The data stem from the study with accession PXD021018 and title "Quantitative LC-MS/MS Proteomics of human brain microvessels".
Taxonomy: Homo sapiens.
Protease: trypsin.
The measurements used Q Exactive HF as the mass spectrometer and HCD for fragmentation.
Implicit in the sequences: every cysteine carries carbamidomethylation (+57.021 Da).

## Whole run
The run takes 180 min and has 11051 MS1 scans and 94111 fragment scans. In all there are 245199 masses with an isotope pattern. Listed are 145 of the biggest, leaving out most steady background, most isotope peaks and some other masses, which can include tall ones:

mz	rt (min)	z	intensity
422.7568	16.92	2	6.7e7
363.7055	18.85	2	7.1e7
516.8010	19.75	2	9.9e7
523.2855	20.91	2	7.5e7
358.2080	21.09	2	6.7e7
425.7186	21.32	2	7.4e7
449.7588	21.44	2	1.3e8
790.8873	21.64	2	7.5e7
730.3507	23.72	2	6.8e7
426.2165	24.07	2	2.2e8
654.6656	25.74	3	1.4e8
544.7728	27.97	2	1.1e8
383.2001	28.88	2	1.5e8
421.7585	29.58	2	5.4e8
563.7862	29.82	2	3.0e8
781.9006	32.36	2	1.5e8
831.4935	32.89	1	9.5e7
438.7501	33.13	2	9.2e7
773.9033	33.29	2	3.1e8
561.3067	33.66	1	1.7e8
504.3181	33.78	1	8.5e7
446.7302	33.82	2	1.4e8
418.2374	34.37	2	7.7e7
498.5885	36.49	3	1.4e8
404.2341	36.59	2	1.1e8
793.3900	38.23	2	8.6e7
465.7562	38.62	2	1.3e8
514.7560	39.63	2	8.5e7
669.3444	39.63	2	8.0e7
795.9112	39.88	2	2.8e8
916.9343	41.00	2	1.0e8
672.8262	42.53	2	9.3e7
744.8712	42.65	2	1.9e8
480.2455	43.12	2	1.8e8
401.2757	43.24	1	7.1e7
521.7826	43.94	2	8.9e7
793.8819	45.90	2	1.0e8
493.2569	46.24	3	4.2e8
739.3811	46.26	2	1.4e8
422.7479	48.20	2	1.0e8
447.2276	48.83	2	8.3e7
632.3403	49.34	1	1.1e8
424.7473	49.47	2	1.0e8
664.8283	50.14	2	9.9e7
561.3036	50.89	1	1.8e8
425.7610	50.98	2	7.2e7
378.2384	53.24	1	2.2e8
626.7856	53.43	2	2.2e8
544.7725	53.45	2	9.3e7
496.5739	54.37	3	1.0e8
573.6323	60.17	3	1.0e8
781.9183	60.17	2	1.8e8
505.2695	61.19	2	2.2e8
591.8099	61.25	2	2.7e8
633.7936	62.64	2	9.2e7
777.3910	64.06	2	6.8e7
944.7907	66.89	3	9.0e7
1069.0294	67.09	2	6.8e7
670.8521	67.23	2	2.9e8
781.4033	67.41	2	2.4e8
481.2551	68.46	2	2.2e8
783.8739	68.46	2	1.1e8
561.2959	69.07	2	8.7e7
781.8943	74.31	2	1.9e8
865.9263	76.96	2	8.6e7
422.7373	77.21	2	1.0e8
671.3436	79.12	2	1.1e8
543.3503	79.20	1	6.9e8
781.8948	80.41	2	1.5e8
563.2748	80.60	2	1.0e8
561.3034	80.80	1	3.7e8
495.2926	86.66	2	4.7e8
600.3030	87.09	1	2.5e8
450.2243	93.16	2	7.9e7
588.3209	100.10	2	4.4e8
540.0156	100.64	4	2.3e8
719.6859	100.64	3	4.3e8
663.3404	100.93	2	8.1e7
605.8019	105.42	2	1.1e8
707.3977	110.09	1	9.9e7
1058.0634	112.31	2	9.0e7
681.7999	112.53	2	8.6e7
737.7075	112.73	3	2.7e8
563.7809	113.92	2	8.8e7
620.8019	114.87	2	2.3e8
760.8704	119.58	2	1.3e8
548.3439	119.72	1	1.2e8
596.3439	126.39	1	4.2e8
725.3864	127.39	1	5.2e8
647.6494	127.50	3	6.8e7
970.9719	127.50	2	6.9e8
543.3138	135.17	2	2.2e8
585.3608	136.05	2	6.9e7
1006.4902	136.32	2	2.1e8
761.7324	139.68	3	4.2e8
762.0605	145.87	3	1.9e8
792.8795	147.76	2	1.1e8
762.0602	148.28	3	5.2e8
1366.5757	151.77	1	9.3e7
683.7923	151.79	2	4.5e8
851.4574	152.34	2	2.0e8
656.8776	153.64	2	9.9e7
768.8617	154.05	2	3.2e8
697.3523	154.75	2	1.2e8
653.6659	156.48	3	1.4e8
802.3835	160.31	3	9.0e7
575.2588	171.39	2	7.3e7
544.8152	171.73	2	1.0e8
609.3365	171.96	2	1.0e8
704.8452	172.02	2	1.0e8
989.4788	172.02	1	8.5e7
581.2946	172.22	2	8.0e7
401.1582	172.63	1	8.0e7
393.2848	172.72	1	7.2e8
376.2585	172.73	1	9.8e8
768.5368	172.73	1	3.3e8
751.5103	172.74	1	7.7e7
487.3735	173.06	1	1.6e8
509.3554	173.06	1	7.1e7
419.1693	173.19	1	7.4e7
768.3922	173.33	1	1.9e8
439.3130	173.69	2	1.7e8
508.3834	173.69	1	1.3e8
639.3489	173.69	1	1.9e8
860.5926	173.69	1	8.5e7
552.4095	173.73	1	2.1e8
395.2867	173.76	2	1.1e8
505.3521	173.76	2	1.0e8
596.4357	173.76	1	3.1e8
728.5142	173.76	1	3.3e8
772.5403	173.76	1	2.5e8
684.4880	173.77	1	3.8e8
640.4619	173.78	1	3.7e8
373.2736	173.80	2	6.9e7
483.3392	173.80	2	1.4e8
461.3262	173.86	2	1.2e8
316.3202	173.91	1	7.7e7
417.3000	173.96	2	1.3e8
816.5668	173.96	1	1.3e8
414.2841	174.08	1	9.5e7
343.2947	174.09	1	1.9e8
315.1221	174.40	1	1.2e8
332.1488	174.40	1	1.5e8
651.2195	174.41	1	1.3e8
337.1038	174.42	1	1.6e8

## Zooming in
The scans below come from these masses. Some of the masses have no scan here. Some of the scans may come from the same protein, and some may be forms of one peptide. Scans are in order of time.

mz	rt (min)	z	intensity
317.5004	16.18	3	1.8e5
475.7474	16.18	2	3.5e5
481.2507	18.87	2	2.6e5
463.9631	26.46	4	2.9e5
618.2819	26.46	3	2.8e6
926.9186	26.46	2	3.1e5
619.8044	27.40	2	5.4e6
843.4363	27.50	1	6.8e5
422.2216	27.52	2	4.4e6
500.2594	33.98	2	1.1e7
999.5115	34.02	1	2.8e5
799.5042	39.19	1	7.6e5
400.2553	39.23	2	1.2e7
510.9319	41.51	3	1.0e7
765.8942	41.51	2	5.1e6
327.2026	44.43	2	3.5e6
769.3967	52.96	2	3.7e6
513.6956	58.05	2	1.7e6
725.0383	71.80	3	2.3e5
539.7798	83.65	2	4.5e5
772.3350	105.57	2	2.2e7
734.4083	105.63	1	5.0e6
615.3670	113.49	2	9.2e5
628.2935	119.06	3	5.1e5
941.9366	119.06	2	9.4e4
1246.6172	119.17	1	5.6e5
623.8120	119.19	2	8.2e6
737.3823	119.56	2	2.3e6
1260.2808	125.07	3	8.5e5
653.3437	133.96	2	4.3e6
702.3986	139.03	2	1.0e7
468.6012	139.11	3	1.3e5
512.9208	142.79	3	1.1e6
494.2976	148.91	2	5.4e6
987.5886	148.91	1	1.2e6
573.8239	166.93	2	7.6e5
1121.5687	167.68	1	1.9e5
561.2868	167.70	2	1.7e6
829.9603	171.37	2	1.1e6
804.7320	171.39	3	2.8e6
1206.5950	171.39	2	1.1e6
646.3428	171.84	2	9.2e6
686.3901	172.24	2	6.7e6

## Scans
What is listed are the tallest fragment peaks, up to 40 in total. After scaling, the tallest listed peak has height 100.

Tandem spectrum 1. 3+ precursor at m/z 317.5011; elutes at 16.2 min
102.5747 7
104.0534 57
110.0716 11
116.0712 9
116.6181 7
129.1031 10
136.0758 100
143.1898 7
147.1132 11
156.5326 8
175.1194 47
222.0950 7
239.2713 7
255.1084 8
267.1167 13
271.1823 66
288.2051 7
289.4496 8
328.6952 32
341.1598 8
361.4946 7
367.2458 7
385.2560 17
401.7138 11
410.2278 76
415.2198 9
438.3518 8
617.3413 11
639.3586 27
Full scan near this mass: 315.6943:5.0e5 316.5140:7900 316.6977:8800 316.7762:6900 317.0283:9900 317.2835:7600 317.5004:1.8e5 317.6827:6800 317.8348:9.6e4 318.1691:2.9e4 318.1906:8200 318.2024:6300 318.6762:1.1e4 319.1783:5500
Annotation: 104.0534: imm. M, 136.0758: imm. Y, 175.1194: y1, 267.1167: a2, 271.1823: y4^2+, 288.2051: y2, 328.6952: y5^2+, 367.2458: y3-18, 385.2560: y3, 401.7138: y6-17^2+, 410.2278: y6^2+, 639.3586: y5-17
Matches: {"MYDRPLR": "99%"}

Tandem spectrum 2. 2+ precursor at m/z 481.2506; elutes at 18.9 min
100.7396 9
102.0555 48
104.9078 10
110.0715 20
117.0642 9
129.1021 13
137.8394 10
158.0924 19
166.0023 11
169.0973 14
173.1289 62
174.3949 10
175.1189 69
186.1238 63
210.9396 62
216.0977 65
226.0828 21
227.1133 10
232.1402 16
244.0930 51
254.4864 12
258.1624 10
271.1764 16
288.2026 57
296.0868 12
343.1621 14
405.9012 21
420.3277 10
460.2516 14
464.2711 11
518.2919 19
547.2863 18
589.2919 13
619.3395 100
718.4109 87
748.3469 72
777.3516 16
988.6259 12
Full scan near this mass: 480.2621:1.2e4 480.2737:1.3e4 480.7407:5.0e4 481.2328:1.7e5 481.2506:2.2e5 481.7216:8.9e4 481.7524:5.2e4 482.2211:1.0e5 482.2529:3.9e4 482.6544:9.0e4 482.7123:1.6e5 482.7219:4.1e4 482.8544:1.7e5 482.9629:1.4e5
Annotation: 102.0555: imm. E, 158.0924: y1-17, 175.1189: y1, 216.0977: a2, 226.0828: b2-18, 244.0930: b2, 271.1764: y2-17, 288.2026: y2, 343.1621: b3, 518.2919: y4, 619.3395: y5, 718.4109: y6
Matches: {"NEVTTEIR": "99%"}

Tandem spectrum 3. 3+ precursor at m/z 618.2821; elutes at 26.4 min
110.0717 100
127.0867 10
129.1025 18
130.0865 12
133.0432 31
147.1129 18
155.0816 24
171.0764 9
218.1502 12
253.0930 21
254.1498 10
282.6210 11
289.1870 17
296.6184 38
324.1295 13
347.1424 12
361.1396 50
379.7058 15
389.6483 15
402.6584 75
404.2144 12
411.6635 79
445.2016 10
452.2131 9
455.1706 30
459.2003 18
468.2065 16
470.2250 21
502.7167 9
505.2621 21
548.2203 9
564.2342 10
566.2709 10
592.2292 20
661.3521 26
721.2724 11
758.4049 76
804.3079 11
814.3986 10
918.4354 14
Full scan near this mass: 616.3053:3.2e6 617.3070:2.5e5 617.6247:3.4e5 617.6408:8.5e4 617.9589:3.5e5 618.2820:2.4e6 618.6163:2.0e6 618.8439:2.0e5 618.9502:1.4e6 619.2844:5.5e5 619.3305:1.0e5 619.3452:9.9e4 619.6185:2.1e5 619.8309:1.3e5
Annotation: 110.0717: imm. H, 127.0867: int(PG-28), 129.1025: y1-18, 130.0865: y1-17, 133.0432: imm. C(cam), 147.1129: y1, 155.0816: int(PG), 218.1502: y2, 253.0930: b2, 254.1498: int(PGV), 289.1870: y3, 296.6184: b5^2+, 324.1295: b3, 361.1396: b6^2+, 379.7058: y8^2+, 402.6584: b7-18^2+, 404.2144: y4, 411.6635: b7^2+, 455.1706: b4, 459.2003: b8-18^2+, 468.2065: b8^2+, 470.2250: int(PGVTD), 505.2621: y5, 548.2203: b9^2+, 564.2342: a5, 592.2292: b5, 661.3521: y7, 721.2724: b6, 758.4049: y8, 804.3079: b7-18, 918.4354: y9
Matches: {"HDAMHETLCPGVTDAAK": "99%"}

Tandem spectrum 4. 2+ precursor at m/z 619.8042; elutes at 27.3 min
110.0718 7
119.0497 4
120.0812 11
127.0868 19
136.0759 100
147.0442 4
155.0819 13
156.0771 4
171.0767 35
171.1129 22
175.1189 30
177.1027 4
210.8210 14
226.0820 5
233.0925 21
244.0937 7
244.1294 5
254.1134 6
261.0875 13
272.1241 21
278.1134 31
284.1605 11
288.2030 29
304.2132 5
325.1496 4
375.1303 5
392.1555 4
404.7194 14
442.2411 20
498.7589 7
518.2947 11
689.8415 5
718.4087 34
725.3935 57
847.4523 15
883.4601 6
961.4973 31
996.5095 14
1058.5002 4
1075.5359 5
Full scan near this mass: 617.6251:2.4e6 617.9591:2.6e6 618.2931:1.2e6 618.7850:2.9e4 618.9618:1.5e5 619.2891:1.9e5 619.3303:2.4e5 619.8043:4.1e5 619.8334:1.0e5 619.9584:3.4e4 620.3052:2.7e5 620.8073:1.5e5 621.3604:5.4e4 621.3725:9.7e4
Compared with scan 2, this peptide measures about 277.11 Da heavier. The peaks in common include that scan's y1, y2, y4 and y6.
Annotation: 136.0759: imm. Y, 175.1189: y1, 226.0820: int(NE-18), 244.0937: int(NE), 261.0875: b2-17, 278.1134: b2, 288.2030: y2, 375.1303: b3-17, 392.1555: b3, 518.2947: y4, 718.4087: y6, 847.4523: y7, 961.4973: y8, 1075.5359: y9
Matches: {"YNNEVTTEIR": "99%"}

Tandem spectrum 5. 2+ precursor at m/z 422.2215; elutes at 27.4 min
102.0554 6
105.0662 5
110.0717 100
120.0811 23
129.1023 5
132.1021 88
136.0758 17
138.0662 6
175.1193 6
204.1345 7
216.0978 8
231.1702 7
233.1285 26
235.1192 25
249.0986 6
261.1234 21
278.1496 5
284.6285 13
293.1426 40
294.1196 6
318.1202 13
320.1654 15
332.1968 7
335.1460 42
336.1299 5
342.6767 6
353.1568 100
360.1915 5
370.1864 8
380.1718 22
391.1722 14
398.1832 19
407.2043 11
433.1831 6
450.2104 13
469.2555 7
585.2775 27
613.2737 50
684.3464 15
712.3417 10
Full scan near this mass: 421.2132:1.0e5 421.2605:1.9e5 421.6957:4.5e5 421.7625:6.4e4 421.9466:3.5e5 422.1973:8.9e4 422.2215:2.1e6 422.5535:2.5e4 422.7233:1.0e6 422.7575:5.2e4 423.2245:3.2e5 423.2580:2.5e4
Annotation: 110.0717: imm. H, 132.1021: y1, 136.0758: imm. Y, 216.0978: b2, 231.1702: y2, 233.1285: int(PY-28), 235.1192: int(HP), 261.1234: int(PY), 335.1460: b3-18, 336.1299: b3-17, 353.1568: b3, 360.1915: int(PYV), 398.1832: int(HPY), 433.1831: b4-17, 450.2104: b4, 585.2775: a5, 613.2737: b5, 684.3464: a6, 712.3417: b6
Matches: {"SQHPYVL": "95%"}

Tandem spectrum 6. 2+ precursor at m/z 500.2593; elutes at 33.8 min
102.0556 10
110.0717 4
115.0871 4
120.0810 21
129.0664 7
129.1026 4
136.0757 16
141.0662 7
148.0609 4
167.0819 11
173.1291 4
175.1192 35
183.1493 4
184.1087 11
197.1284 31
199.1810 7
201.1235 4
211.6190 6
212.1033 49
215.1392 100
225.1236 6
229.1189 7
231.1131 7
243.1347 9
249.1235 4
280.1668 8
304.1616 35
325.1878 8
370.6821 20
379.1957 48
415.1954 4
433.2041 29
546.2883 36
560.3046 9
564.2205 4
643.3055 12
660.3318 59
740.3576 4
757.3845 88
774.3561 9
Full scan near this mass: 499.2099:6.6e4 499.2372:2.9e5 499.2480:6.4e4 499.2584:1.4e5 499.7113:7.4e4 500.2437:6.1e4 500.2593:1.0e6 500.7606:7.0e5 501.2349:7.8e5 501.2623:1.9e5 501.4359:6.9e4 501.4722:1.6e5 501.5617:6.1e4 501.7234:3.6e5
Annotation: 102.0556: a1, 175.1192: y1, 184.1087: int(PN-28), 212.1033: int(PN), 215.1392: a2, 225.1236: b2-18, 243.1347: b2, 304.1616: y2, 325.1878: int(LPN), 370.6821: y6-17^2+, 379.1957: y6^2+, 415.1954: y3-18, 433.2041: y3, 546.2883: y4, 643.3055: y5-17, 660.3318: y5, 740.3576: y6-17, 757.3845: y6
Matches: {"ELPNIEER": "99%"}

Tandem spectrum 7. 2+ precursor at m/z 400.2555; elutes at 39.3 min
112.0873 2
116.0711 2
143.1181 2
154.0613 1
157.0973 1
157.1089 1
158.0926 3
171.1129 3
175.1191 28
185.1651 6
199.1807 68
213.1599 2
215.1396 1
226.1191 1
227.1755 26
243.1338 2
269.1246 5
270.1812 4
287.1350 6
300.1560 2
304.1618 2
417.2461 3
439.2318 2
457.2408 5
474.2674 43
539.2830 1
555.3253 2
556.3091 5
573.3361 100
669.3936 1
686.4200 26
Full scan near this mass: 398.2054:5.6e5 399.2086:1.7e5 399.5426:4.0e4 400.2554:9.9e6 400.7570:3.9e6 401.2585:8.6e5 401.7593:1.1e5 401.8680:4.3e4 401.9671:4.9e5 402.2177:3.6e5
Annotation: 112.0873: imm. R-17, 143.1181: int(GL-28), 157.0973: int(VG), 157.1089: y1-18, 158.0926: y1-17, 171.1129: int(GL), 175.1191: y1, 185.1651: int(LV-28), 199.1807: a2, 213.1599: int(LV), 215.1396: int(LE-28), 227.1755: b2, 243.1338: int(LE), 270.1812: int(LVG), 287.1350: y2-17, 300.1560: int(GLE), 304.1618: y2, 417.2461: y3, 457.2408: y4-17, 474.2674: y4, 555.3253: y5-18, 556.3091: y5-17, 573.3361: y5, 669.3936: y6-17, 686.4200: y6
Matches: {"ILVGLER": "99%"}

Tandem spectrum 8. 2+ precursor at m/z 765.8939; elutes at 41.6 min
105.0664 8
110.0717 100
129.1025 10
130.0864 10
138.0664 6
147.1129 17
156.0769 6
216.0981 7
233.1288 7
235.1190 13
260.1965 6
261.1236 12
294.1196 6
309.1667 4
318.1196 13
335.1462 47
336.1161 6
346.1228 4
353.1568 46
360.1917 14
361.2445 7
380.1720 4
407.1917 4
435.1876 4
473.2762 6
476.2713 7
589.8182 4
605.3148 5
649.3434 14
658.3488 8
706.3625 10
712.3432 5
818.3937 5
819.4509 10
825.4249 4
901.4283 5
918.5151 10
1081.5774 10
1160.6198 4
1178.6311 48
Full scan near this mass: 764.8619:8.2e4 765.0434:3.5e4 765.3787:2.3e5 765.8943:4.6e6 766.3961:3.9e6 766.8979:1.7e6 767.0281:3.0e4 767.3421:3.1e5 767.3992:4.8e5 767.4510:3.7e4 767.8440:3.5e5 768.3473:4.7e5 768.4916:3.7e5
Against scan 5, the neutral mass is about 687.34 Da heavier. The peaks in common include scan 5's b2, b3 and b6. Shifted by that mass: that scan's y1 to 819.4509 (y7 here), y2 to 918.5151 (y8 here).
Annotation: 110.0717: imm. H, 129.1025: y1-18, 130.0864: y1-17, 147.1129: y1, 216.0981: b2, 233.1288: int(PY-28), 235.1190: int(HP), 260.1965: y2, 261.1236: int(PY), 335.1462: b3-18, 346.1228: int(TED), 353.1568: b3, 360.1917: int(PYV), 361.2445: y3, 473.2762: int(PYVL), 476.2713: y4, 589.8182: y10^2+, 605.3148: y5, 649.3434: y11-18^2+, 658.3488: y11^2+, 706.3625: y6, 712.3432: b6, 819.4509: y7, 825.4249: b7, 918.5151: y8, 1081.5774: y9, 1160.6198: y10-18, 1178.6311: y10
Matches: {"SQHPYVLTEDTLK": "99%"}

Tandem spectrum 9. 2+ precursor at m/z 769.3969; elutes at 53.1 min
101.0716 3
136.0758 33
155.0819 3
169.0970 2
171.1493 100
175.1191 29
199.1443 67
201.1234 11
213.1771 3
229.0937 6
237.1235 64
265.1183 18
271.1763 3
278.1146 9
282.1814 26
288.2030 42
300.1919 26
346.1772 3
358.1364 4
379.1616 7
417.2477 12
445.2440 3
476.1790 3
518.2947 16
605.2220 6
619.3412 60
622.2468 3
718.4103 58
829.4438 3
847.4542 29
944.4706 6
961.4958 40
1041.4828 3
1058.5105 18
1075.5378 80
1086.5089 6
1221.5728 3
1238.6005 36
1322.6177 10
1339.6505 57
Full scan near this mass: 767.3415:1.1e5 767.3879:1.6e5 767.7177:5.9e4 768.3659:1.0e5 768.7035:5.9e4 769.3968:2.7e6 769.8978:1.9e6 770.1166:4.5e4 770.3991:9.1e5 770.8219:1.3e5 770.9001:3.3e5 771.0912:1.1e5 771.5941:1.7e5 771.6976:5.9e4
Compared with scan 4, this peptide measures about 299.19 Da heavier. The peaks in common include that scan's y1, y2, y4, y6, y7, y8 and y9.
Annotation: 136.0758: imm. Y, 171.1493: a2, 175.1191: y1, 199.1443: b2, 201.1234: int(VT), 229.0937: int(NN), 237.1235: int(TY-28), 265.1183: int(TY), 271.1763: y2-17, 278.1146: int(YN), 282.1814: b3-18, 288.2030: y2, 300.1919: b3, 358.1364: int(NNE), 379.1616: int(TYN), 417.2477: y3, 445.2440: b4-18, 518.2947: y4, 619.3412: y5, 718.4103: y6, 829.4438: y7-18, 847.4542: y7, 944.4706: y8-17, 961.4958: y8, 1058.5105: y9-17, 1075.5378: y9, 1221.5728: y10-17, 1238.6005: y10, 1322.6177: y11-17, 1339.6505: y11
Matches: {"VVTYNNEVTTEIR": "99%"}

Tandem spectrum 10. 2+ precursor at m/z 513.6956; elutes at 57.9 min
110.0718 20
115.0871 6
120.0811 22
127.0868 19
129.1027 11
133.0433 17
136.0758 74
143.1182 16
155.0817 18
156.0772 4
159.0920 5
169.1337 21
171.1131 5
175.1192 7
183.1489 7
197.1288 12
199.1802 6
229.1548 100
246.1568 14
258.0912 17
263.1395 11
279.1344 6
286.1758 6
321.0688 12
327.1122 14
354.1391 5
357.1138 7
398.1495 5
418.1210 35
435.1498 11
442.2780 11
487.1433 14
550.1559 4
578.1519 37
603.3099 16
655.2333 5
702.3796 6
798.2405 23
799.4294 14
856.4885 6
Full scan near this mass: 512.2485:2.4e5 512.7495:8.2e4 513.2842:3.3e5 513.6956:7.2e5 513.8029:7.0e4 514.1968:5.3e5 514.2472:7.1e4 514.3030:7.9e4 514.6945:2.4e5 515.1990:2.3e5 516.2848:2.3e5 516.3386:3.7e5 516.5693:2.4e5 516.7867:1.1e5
Annotation: 127.0868: int(GP-28), 133.0433: a1, 136.0758: imm. Y, 155.0817: int(GP), 229.1548: y2, 258.0912: b2, 286.1758: y3, 321.0688: int(CC), 418.1210: b3, 550.1559: a4, 578.1519: b4, 798.2405: b6
Matches: {"CPCCYGPL": "95%"}

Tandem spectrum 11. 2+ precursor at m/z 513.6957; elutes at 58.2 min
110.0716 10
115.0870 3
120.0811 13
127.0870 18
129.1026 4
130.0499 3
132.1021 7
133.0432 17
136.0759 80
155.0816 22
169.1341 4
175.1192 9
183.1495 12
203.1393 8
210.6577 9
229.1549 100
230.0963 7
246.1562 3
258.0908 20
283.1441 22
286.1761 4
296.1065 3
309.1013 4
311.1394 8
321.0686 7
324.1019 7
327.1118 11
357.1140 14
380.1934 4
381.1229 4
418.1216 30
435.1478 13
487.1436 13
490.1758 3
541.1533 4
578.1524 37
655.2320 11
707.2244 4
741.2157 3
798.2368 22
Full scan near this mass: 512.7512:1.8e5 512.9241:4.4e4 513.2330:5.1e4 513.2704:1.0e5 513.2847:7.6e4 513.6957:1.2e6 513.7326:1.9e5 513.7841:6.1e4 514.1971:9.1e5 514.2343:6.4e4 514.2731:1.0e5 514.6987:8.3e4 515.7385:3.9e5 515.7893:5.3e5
Same precursor as scan 10 and at about the same time. Shared peaks include scan 10's b2, b3, b4, b6, y2 and y3.
Annotation: 127.0870: int(GP-28), 132.1021: y1, 133.0432: a1, 136.0759: imm. Y, 155.0816: int(GP), 229.1549: y2, 230.0963: a2, 258.0908: b2, 286.1761: y3, 296.1065: int(CY-28), 321.0686: int(CC), 324.1019: int(CY), 381.1229: int(CYG), 418.1216: b3, 541.1533: int(CCYG), 578.1524: b4, 741.2157: b5, 798.2368: b6
Matches: {"CPCCYGPL": "99%"}

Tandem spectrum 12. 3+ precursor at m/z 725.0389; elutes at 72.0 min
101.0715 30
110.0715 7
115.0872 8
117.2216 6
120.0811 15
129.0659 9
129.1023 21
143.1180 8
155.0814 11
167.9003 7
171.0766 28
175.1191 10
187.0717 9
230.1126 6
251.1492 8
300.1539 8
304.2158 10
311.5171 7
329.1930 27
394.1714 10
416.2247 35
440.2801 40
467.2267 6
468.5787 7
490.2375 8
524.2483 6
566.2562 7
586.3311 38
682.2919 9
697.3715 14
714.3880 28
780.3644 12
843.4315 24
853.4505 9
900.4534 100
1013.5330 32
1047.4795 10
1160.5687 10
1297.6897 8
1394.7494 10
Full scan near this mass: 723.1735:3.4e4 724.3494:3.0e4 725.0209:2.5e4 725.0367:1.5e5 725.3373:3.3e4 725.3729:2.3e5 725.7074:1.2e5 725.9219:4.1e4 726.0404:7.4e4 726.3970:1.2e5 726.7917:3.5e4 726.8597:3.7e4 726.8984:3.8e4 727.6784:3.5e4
Annotation: 101.0715: a2, 129.0659: b2, 155.0814: int(GP), 171.0766: int(GP(ox)), 175.1191: y1, 187.0717: int(GE), 300.1539: int(IGE), 329.1930: y3, 394.1714: b5-17, 416.2247: y4, 467.2267: int(PAGP(ox)AG), 586.3311: y6, 697.3715: y14^2+, 714.3880: y7, 780.3644: b10, 843.4315: y8, 900.4534: y9, 1013.5330: y10, 1047.4795: b13, 1160.5687: b14
Matches: {"GAQGPAGP(ox)AGPP(ox)GLIGEQGISGPR": "20%", "GAQGP(ox)AGPAGPP(ox)GLIGEQGISGPR": "15%"}
Same sequence; the site is what is uncertain.

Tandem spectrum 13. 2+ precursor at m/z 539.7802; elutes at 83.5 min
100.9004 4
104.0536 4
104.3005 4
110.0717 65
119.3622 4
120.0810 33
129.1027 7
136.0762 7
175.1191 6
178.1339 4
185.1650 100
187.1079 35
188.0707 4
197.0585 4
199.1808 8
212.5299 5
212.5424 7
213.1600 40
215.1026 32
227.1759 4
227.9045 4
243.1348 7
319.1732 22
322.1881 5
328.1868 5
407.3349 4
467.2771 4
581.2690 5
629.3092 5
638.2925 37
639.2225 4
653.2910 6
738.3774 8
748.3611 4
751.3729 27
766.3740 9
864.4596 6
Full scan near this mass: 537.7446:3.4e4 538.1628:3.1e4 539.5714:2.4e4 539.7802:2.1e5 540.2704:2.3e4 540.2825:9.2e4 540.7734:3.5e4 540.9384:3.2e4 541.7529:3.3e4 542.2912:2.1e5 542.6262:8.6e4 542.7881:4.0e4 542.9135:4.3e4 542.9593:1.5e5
Annotation: 120.0810: imm. F, 175.1191: y1, 187.1079: a2, 215.1026: b2, 319.1732: y3, 328.1868: b3, 581.2690: y5, 638.2925: y6, 751.3729: y7, 864.4596: y8
Matches: {"DVILGFDGSR": "99%"}

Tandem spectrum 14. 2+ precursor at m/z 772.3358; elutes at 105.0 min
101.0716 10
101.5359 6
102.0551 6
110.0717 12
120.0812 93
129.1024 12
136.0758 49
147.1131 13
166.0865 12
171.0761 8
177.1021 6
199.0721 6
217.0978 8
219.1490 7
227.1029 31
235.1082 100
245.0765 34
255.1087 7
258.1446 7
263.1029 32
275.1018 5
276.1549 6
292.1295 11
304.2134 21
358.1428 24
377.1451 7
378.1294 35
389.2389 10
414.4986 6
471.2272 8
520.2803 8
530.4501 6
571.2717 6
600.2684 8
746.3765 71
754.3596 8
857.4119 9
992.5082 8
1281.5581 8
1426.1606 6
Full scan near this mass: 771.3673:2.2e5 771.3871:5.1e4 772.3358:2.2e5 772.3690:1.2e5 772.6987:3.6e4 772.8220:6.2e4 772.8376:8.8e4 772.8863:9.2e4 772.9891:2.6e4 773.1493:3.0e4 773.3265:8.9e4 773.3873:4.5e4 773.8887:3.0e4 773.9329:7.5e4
Annotation: 101.0716: imm. Q, 102.0551: imm. E, 120.0812: imm. F, 129.1024: y1-18, 136.0758: imm. Y, 147.1131: y1, 227.1029: int(PE), 235.1082: a2, 245.0765: int(DE), 258.1446: y2-18, 263.1029: b2, 276.1549: y2, 292.1295: int(YQ), 358.1428: int(PEM), 378.1294: b3, 389.2389: y3, 471.2272: int(PEML), 520.2803: y4, 600.2684: int(PEMLE), 746.3765: y6, 857.4119: y7-17, 1281.5581: y10
Matches: {"DFDEYQPEMLEK": "99%"}

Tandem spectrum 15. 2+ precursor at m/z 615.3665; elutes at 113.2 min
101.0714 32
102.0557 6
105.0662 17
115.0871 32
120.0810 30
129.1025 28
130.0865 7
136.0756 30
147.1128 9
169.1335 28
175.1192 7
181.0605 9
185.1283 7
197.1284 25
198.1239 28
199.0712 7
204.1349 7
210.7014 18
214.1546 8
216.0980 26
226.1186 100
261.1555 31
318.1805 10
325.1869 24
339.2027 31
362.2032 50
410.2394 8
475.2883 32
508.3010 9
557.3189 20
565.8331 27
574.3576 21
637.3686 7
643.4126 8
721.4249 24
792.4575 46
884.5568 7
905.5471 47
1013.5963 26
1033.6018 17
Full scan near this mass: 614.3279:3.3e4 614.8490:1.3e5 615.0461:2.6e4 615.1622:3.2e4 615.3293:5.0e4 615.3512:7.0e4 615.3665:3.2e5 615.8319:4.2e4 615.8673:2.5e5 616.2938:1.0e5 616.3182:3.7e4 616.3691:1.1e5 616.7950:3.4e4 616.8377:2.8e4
Annotation: 101.0714: imm. Q, 120.0810: imm. F, 129.1025: y1-18, 130.0865: y1-17, 147.1128: y1, 169.1335: a2, 185.1283: int(IA), 197.1284: b2, 198.1239: int(PQ-28), 204.1349: y2, 216.0980: int(TGG), 226.1186: int(PQ), 261.1555: y3, 318.1805: int(AFV), 325.1869: b3, 339.2027: int(PQI), 362.2032: y4, 410.2394: int(PQIA), 475.2883: y5, 508.3010: y10-18^2+, 565.8331: y11^2+, 574.3576: y6, 721.4249: y7, 792.4575: y8, 905.5471: y9, 1033.6018: y10
Matches: {"VPQIAFVITGGK": "99%"}

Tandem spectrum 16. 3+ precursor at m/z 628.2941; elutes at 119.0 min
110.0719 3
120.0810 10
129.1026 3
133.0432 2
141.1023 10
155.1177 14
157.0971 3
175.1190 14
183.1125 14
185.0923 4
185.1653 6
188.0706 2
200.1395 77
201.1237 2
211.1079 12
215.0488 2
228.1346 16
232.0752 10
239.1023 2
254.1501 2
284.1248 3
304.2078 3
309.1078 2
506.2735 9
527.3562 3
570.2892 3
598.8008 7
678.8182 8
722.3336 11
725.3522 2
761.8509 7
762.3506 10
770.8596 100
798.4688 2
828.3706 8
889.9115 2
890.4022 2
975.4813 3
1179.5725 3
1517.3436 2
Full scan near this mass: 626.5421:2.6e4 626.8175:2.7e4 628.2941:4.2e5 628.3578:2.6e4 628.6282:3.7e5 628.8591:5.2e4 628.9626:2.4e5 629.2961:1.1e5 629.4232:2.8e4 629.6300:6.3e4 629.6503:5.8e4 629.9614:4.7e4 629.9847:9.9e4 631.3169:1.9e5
Annotation: 120.0810: imm. F, 133.0432: imm. C(cam), 157.0971: int(PS-28), 175.1190: y1, 185.0923: int(PS), 200.1395: a2, 211.1079: b2-17, 228.1346: b2, 506.2735: y4, 570.2892: y9^2+, 598.8008: y10^2+, 678.8182: y11^2+, 722.3336: y12^2+, 761.8509: y13-18^2+, 762.3506: y13-17^2+, 770.8596: y13^2+, 828.3706: y14^2+, 975.4813: y8-17, 1179.5725: y10-17
Matches: {"NIDPSCGFGSWRPSFR": "99%"}

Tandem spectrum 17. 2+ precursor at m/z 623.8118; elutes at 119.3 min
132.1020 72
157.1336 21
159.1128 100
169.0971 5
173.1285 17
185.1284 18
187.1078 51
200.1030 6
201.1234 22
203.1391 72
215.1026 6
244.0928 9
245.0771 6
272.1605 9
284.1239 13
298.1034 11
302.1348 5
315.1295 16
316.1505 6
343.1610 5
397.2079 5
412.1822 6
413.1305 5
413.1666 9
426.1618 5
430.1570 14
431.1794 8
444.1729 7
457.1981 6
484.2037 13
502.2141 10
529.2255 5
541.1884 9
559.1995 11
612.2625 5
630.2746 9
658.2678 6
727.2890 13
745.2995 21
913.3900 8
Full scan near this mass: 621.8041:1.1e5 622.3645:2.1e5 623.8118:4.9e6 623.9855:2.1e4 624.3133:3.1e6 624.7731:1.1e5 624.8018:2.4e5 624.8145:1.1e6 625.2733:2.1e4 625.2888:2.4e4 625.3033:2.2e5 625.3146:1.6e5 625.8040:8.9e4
Annotation: 132.1020: y1, 159.1128: a2, 169.0971: b2-18, 173.1285: int(SL-28), 185.1284: y2-18, 187.1078: b2, 200.1030: int(AQ), 201.1234: int(SL), 203.1391: y2, 215.1026: int(DV), 244.0928: int(QD), 245.0771: int(ED), 272.1605: int(SLA), 284.1239: int(DVS-18), 302.1348: int(DVS), 315.1295: int(DAQ), 316.1505: b3, 343.1610: int(QDV), 413.1666: b4-18, 430.1570: int(DAQD), 431.1794: b4, 444.1729: int(EDAQ), 484.2037: b5-18, 502.2141: b5, 612.2625: b6-18, 630.2746: b6, 727.2890: b7-18, 745.2995: b7, 913.3900: b9-18
Matches: {"SVEDAQDVSLAL": "99%"}

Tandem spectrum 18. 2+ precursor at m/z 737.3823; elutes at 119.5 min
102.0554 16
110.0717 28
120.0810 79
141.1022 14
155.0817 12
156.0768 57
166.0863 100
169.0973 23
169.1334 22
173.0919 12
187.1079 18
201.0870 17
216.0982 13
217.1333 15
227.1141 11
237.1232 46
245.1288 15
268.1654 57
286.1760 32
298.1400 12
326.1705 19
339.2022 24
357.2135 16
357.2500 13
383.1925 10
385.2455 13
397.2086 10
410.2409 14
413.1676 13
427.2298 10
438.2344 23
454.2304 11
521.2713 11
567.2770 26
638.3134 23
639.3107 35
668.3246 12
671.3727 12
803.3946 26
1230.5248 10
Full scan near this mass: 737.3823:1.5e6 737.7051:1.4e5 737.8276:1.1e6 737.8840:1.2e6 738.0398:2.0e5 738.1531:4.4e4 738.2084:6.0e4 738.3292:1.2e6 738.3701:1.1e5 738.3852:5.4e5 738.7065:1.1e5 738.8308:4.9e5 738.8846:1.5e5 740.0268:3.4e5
Annotation: 102.0554: imm. E, 120.0810: imm. F, 155.0817: int(GP), 166.0863: y1, 169.0973: b2-18, 173.0919: int(EA-28), 187.1079: b2, 201.0870: int(EA), 216.0982: int(NT), 237.1232: y2, 268.1654: b3-18, 286.1760: b3, 326.1705: int(PVE), 357.2135: int(SVVA), 357.2500: a4, 383.1925: int(GPVE), 385.2455: b4, 397.2086: int(PVEA), 438.2344: int(PSGPV), 567.2770: int(PSGPVE), 671.3727: b7, 803.3946: y8
Matches: {"VSVVANTPSGPVEAF": "90%"}

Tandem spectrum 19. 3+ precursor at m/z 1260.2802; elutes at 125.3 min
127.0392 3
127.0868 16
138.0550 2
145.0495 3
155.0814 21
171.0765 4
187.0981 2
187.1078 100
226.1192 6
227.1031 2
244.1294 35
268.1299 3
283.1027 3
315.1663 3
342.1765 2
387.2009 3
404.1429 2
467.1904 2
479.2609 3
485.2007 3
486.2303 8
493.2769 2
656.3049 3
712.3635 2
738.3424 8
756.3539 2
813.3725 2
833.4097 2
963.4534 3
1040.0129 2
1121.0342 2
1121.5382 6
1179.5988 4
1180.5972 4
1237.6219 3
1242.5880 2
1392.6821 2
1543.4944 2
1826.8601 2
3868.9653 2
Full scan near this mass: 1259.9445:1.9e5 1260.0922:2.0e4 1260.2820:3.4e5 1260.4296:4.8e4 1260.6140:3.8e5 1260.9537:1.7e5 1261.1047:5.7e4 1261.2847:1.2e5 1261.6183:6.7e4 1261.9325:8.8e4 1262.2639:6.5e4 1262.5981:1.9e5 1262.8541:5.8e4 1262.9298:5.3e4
Annotation: no assignments
Matches: none found

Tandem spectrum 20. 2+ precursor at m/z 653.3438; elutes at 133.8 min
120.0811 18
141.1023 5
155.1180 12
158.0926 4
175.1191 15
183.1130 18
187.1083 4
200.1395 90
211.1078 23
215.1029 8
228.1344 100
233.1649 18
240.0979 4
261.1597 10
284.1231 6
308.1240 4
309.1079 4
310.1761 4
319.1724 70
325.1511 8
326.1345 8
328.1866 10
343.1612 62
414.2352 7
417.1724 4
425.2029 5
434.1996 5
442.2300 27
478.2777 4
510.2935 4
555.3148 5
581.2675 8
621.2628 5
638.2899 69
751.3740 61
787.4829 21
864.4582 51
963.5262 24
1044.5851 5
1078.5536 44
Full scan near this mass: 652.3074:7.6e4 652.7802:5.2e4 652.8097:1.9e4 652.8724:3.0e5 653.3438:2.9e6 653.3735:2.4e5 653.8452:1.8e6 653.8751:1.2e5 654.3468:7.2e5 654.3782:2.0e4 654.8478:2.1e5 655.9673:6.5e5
Against scan 13, the neutral mass is about 227.13 Da heavier. The peaks in common include that scan's y1, y3, y5, y6, y7 and y8. Moved by the same mass: that scan's b2 to 442.2300 (b4 here), b3 to 555.3148 (b5 here).
Annotation: 120.0811: imm. F, 158.0926: y1-17, 175.1191: y1, 187.1083: int(DV-28), 200.1395: a2, 211.1078: b2-17, 215.1029: int(DV), 228.1344: b2, 319.1724: y3, 325.1511: b3-18, 326.1345: b3-17, 328.1866: int(LDV), 343.1612: b3, 414.2352: a4, 417.1724: y4-17, 425.2029: b4-17, 434.1996: y4, 442.2300: b4, 555.3148: b5, 581.2675: y5, 621.2628: y6-17, 638.2899: y6, 751.3740: y7, 864.4582: y8, 963.5262: y9, 1078.5536: y10
Matches: {"NLDVILGFDGSR": "99%"}

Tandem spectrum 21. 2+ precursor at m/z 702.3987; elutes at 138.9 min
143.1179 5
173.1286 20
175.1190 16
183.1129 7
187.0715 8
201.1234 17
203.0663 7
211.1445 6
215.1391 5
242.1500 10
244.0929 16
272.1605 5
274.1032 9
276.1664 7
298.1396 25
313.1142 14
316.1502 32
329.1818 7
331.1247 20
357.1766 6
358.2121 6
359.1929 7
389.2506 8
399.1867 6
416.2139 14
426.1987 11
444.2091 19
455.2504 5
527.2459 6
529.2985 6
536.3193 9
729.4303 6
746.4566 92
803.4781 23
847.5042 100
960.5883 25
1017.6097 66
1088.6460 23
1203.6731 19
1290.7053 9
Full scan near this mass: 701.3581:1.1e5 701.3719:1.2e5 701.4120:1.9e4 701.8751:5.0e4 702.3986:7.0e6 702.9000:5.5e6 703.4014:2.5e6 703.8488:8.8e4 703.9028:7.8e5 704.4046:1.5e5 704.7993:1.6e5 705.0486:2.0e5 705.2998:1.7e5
Annotation: 173.1286: a2, 175.1190: y1, 183.1129: b2-18, 187.0715: int(DA), 201.1234: b2, 203.0663: int(SD), 211.1445: int(PL), 215.1391: int(IT), 242.1500: int(AGI), 244.0929: int(DAG), 272.1605: int(GIT), 274.1032: int(SDA), 276.1664: y2, 298.1396: b3-18, 316.1502: b3, 331.1247: int(SDAG), 357.1766: int(DAGI), 358.2121: int(PLF), 389.2506: y3, 416.2139: a5, 426.1987: b5-18, 444.2091: b5, 536.3193: y4, 729.4303: y6-17, 746.4566: y6, 847.5042: y7, 960.5883: y8, 1017.6097: y9, 1088.6460: y10, 1203.6731: y11, 1290.7053: y12
Matches: {"LSDAGITPLFLTR": "99%"}

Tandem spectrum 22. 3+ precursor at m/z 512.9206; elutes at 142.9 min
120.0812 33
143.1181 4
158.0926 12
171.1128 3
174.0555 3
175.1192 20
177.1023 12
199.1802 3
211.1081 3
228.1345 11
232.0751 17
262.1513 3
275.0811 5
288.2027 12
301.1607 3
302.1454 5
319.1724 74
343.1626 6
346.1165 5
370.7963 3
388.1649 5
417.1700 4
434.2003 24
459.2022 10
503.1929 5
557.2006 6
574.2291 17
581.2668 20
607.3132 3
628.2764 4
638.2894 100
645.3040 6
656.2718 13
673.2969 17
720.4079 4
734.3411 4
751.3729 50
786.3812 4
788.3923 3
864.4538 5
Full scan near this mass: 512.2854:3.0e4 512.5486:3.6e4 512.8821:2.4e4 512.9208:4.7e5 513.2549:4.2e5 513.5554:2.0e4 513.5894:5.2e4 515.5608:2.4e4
Against scan 20, this peptide measures about 231.07 Da heavier. Shared peaks include scan 20's y1, y3, y4, y5, y6, y7 and y8. Shifted by that mass: that scan's b2 to 459.2022 (b4 here), b3 to 574.2291 (b5 here), b4 to 673.2969 (b6 here), b5 to 786.3812 (b7 here).
Annotation: 120.0812: imm. F, 143.1181: int(LG-28), 158.0926: y1-17, 171.1128: int(LG), 175.1192: y1, 228.1345: int(NL), 232.0751: b2, 262.1513: y2, 275.0811: int(CN), 301.1607: y3-18, 302.1454: y3-17, 319.1724: y3, 343.1626: int(NLD), 346.1165: b3, 388.1649: int(CNL), 417.1700: y4-17, 434.2003: y4, 459.2022: b4, 503.1929: int(CNLD), 557.2006: b5-17, 574.2291: b5, 581.2668: y5, 638.2894: y6, 645.3040: a6, 656.2718: b6-17, 673.2969: b6, 734.3411: y7-17, 751.3729: y7, 786.3812: b7, 864.4538: y8
Matches: {"ACNLDVILGFDGSR": "99%"}

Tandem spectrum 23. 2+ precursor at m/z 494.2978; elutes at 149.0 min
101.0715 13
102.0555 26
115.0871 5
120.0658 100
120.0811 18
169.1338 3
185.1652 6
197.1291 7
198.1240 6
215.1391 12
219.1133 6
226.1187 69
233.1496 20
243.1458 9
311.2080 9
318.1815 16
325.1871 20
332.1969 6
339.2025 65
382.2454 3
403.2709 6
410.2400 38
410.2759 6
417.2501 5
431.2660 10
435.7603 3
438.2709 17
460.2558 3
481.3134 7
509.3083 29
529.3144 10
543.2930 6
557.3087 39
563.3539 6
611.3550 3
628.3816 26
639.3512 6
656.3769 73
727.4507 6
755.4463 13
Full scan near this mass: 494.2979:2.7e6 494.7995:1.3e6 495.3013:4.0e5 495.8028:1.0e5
Compared with scan 15, this peptide measures about 242.14 Da lighter. Shared peaks include that scan's b2 and b3. Shifted by that mass: that scan's y4 to 120.0658 (y1 here), y5 to 233.1496 (y2 here).
Annotation: 101.0715: imm. Q, 102.0555: y1-18, 120.0658: y1, 120.0811: imm. F, 169.1338: a2, 197.1291: b2, 198.1240: int(PQ-28), 215.1391: y2-18, 219.1133: int(AF), 226.1187: int(PQ), 233.1496: y2, 318.1815: int(AFV), 325.1871: b3, 332.1969: int(IAF), 339.2025: int(PQI), 410.2400: int(PQIA), 410.2759: a4, 431.2660: int(IAFV), 438.2709: b4, 460.2558: int(QIAF), 481.3134: a5, 509.3083: b5, 557.3087: int(PQIAF), 628.3816: a6, 639.3512: b6-17, 656.3769: b6, 727.4507: a7, 755.4463: b7
Matches: {"VPQIAFVIT": "99%"}

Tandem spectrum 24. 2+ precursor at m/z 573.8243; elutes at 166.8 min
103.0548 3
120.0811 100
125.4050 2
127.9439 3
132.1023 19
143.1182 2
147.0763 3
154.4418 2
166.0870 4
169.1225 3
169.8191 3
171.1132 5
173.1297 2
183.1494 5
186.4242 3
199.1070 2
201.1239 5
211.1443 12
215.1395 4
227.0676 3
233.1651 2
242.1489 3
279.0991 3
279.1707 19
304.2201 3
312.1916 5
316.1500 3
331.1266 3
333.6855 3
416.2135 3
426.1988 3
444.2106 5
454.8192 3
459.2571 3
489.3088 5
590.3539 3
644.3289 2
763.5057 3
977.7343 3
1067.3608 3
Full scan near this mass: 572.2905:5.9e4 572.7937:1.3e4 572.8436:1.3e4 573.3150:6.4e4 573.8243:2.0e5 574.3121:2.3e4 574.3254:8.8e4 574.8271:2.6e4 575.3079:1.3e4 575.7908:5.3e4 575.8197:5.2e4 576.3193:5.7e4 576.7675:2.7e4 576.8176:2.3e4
Compared with scan 21, the neutral mass is about 257.15 Da lighter. Recurring here: that scan's b2, b3 and b5. Shifted by that mass: that scan's y3 to 132.1023 (y1 here), y4 to 279.1707 (y2 here), y6 to 489.3088 (y4 here), y7 to 590.3539 (y5 here).
Annotation: 120.0811: imm. F, 132.1023: y1, 143.1182: int(GI-28), 171.1132: int(GI), 173.1297: a2, 183.1494: int(PL-28), 199.1070: int(TP), 201.1239: b2, 211.1443: int(PL), 215.1395: int(IT), 242.1489: int(AGI), 279.1707: y2, 312.1916: int(ITP), 316.1500: b3, 331.1266: int(SDAG), 416.2135: a5, 426.1988: b5-18, 444.2106: b5, 489.3088: y4, 590.3539: y5
Matches: {"LSDAGITPLFL": "99%"}

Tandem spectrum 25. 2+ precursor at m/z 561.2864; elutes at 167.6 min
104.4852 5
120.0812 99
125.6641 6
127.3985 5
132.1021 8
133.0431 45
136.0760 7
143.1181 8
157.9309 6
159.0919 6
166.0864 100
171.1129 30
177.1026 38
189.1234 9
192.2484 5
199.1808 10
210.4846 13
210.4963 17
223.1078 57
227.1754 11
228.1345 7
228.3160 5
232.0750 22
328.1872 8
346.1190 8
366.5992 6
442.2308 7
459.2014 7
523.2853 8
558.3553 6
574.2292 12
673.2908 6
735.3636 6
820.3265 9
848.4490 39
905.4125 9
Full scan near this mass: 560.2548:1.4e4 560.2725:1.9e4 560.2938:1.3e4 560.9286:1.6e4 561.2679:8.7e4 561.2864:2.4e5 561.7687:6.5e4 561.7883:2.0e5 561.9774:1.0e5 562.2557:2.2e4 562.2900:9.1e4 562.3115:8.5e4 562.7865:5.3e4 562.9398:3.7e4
Against scan 22, this peptide measures about 415.18 Da lighter. The peaks in common include scan 22's b2, b3, b4, b5 and b6. Shifted by that mass: that scan's y5 to 166.0864 (y1 here), y6 to 223.1078 (y2 here).
Annotation: 120.0812: imm. F, 133.0431: imm. C(cam), 143.1181: int(LG-28), 166.0864: y1, 171.1129: int(LG), 199.1808: int(IL-28), 223.1078: y2, 227.1754: int(IL), 228.1345: int(NL), 232.0750: b2, 328.1872: int(LDV), 346.1190: b3, 442.2308: int(NLDV), 459.2014: b4, 574.2292: b5, 673.2908: b6
Matches: {"ACNLDVILGF": "99%"}

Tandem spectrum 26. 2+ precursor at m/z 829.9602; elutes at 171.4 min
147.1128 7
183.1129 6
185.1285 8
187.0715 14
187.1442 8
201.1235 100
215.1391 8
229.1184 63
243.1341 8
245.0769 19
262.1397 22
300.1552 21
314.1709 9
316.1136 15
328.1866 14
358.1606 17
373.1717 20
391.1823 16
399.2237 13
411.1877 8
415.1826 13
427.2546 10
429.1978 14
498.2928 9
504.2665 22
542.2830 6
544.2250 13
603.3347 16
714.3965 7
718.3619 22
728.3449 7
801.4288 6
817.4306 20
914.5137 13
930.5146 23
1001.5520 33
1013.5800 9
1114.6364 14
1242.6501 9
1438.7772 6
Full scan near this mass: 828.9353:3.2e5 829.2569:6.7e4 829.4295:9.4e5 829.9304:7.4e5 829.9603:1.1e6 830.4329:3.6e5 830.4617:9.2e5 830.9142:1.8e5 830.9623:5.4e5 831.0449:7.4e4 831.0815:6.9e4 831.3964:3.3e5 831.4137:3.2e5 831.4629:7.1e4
Annotation: 185.1285: y2-18, 498.2928: b9-18^2+, 714.3965: b6, 801.4288: b7, 914.5137: b8, 1013.5800: b9, 1242.6501: b11, 1438.7772: b13-18
Matches: {"MRDVVLSIVNDLTIA": "90%"}

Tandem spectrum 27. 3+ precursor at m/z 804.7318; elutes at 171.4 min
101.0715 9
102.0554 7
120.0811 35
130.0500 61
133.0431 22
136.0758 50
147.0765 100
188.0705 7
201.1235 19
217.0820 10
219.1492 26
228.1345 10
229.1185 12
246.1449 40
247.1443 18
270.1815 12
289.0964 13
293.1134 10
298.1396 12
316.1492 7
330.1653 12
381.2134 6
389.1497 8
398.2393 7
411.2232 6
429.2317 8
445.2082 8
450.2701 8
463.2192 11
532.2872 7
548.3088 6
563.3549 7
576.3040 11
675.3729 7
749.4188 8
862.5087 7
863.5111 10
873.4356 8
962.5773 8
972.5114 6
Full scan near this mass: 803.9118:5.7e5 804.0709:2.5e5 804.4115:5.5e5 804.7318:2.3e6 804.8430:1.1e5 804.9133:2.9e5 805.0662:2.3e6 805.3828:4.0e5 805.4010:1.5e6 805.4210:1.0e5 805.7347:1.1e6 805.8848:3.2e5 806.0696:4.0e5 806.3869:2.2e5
Annotation: 101.0715: imm. Q, 102.0554: imm. E, 120.0811: imm. F, 130.0500: y1-17, 136.0758: imm. Y, 147.0765: y1, 201.1235: int(TV), 217.0820: int(SE), 219.1492: a2, 228.1345: y2-18, 229.1185: y2-17, 246.1449: y2, 247.1443: b2, 270.1815: int(VGL), 293.1134: int(YE), 298.1396: int(VSE-18), 316.1492: int(VSE), 330.1653: int(SEI), 398.2393: y4-18, 429.2317: int(VSEI), 445.2082: b4-18, 463.2192: b4, 548.3088: a5, 576.3040: b5, 675.3729: b6, 873.4356: b8-18, 972.5114: b9-18
Matches: {"FVSEIVDTVYEDGDSIQVGLVQ": "90%"}

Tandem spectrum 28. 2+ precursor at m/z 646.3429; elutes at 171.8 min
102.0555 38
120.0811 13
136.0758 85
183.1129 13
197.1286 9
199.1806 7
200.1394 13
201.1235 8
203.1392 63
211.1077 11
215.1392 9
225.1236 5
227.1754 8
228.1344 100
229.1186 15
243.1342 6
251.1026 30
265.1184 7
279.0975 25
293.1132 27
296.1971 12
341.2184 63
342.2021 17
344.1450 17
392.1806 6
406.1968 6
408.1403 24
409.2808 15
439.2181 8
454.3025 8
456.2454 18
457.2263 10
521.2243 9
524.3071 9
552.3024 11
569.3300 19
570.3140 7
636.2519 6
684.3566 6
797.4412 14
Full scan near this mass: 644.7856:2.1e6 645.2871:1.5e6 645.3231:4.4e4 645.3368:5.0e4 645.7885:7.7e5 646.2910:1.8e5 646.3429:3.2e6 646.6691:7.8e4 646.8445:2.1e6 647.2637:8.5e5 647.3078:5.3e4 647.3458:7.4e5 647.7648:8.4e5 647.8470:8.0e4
Annotation: 102.0555: imm. E, 136.0758: imm. Y, 199.1806: int(LL-28), 200.1394: a2, 201.1235: int(LD-28), 203.1392: y2, 211.1077: b2-17, 215.1392: int(EL-28), 225.1236: int(EL-18), 227.1754: int(LL), 228.1344: b2, 229.1186: int(LD), 243.1342: int(EL), 251.1026: int(DY-28), 265.1184: int(YE-28), 279.0975: int(DY), 293.1132: int(YE), 341.2184: b3, 342.2021: int(LLD), 344.1450: int(DLD), 392.1806: int(LDY), 406.1968: int(YEL), 408.1403: int(DYE), 454.3025: b4, 456.2454: int(NLLD), 457.2263: int(LDLD), 521.2243: int(LDYE), 552.3024: b5-17, 569.3300: b5, 797.4412: b7
Matches: {"LNLLDLDYELA": "99%"}

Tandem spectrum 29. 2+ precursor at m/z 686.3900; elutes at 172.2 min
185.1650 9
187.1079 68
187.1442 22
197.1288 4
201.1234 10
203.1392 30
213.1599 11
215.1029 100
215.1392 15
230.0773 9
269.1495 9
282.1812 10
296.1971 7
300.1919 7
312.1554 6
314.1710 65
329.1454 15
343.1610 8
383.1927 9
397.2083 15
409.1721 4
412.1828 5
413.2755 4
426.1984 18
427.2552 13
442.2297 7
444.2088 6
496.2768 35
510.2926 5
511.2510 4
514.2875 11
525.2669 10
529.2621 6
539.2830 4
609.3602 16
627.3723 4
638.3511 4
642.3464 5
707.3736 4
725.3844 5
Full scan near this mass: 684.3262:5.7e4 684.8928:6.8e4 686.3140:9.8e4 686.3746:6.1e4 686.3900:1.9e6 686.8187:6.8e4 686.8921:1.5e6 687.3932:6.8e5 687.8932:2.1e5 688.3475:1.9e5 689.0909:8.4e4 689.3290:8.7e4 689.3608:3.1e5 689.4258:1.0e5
Compared with scan 26, the neutral mass is about 287.14 Da lighter. Moved by the same mass: that scan's b6 to 427.2552 (b4 here), b7 to 514.2875 (b5 here), b8 to 627.3723 (b6 here).
Annotation: 185.1650: int(VL-28), 187.1079: a2, 187.1442: int(LT-28), 197.1288: int(LT-18), 201.1234: int(LS), 203.1392: y2, 213.1599: int(VL), 215.1029: b2, 215.1392: int(LT), 230.0773: int(ND), 282.1812: int(VLS-18), 300.1919: int(VLS), 314.1710: b3, 329.1454: int(VND), 343.1610: int(NDL), 413.2755: int(VLSI), 427.2552: b4, 442.2297: int(IVND), 444.2088: int(NDLT), 496.2768: b5-18, 514.2875: b5, 609.3602: b6-18, 627.3723: b6
Matches: {"DVVLSIVNDLTIA": "99%"}

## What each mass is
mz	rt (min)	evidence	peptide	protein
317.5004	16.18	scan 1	MYDRPLR	COL6A3
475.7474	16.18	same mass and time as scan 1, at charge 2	MYDRPLR	COL6A3
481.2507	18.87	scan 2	NEVTTEIR	COL6A3
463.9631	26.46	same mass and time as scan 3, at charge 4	HDAMHETLCPGVTDAAK	COL6A3
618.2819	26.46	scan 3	HDAMHETLCPGVTDAAK	COL6A3
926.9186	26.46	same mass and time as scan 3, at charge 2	HDAMHETLCPGVTDAAK	COL6A3
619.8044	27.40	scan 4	YNNEVTTEIR	COL6A3
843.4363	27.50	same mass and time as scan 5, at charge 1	SQHPYVL	COL6A3
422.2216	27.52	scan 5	SQHPYVL	COL6A3
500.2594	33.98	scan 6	ELPNIEER	COL6A3
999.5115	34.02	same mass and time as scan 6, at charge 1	ELPNIEER	COL6A3
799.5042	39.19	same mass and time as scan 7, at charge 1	ILVGLER	COL6A3
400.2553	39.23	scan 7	ILVGLER	COL6A3
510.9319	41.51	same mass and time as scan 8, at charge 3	SQHPYVLTEDTLK	COL6A3
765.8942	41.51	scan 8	SQHPYVLTEDTLK	COL6A3
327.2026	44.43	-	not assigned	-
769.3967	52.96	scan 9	VVTYNNEVTTEIR	COL6A3
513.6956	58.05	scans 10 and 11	CPCCYGPL	COL6A3
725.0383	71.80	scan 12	GAQGPAGP(ox)AGPP(ox)GLIGEQGISGPR (only a guess)	COL6A3, if the peptide is right
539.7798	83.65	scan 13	DVILGFDGSR	COL6A3
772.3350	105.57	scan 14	DFDEYQPEMLEK	COL6A3
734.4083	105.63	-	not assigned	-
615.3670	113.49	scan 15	VPQIAFVITGGK	COL6A3
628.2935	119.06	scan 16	NIDPSCGFGSWRPSFR	COL6A3
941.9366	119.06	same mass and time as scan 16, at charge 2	NIDPSCGFGSWRPSFR	COL6A3
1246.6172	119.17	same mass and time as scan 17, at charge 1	SVEDAQDVSLAL	COL6A3
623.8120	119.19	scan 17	SVEDAQDVSLAL	COL6A3
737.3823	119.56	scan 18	VSVVANTPSGPVEAF	COL6A3
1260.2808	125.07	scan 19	not assigned	-
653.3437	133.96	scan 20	NLDVILGFDGSR	COL6A3
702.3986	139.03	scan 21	LSDAGITPLFLTR	COL6A3
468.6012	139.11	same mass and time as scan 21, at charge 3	LSDAGITPLFLTR	COL6A3
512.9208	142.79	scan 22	ACNLDVILGFDGSR	COL6A3
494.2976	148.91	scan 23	VPQIAFVIT	COL6A3
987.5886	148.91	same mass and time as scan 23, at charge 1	VPQIAFVIT	COL6A3
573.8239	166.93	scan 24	LSDAGITPLFL	COL6A3
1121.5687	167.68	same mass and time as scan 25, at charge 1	ACNLDVILGF	COL6A3
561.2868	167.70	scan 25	ACNLDVILGF	COL6A3
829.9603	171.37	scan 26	MRDVVLSIVNDLTIA	COL6A3
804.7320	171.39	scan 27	FVSEIVDTVYEDGDSIQVGLVQ	COL6A3
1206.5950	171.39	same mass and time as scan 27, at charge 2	FVSEIVDTVYEDGDSIQVGLVQ	COL6A3
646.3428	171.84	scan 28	LNLLDLDYELA	COL6A3
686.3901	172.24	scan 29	DVVLSIVNDLTIA	COL6A3

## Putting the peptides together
- Scans 1, 2, 3, 4, 5, 6, 7, 8, 9, 10, 11, 13, 14, 15, 16, 17, 18, 20, 21, 22, 23, 24, 25, 26, 27, 28 and 29: 26 peptides of Collagen alpha-3(VI) chain (COL6A3, P12111). These scans cover residues 1601-1608, 1661-1682, 1743-1766, 1817-1847, 1887-1913, 1919-1931, 1978-1984, 2001-2018, 2387-2394, 2421-2435, 2447-2459, 2533-2545 and 2592-2607 of its 3177 residues. Scan 12 may belong here too.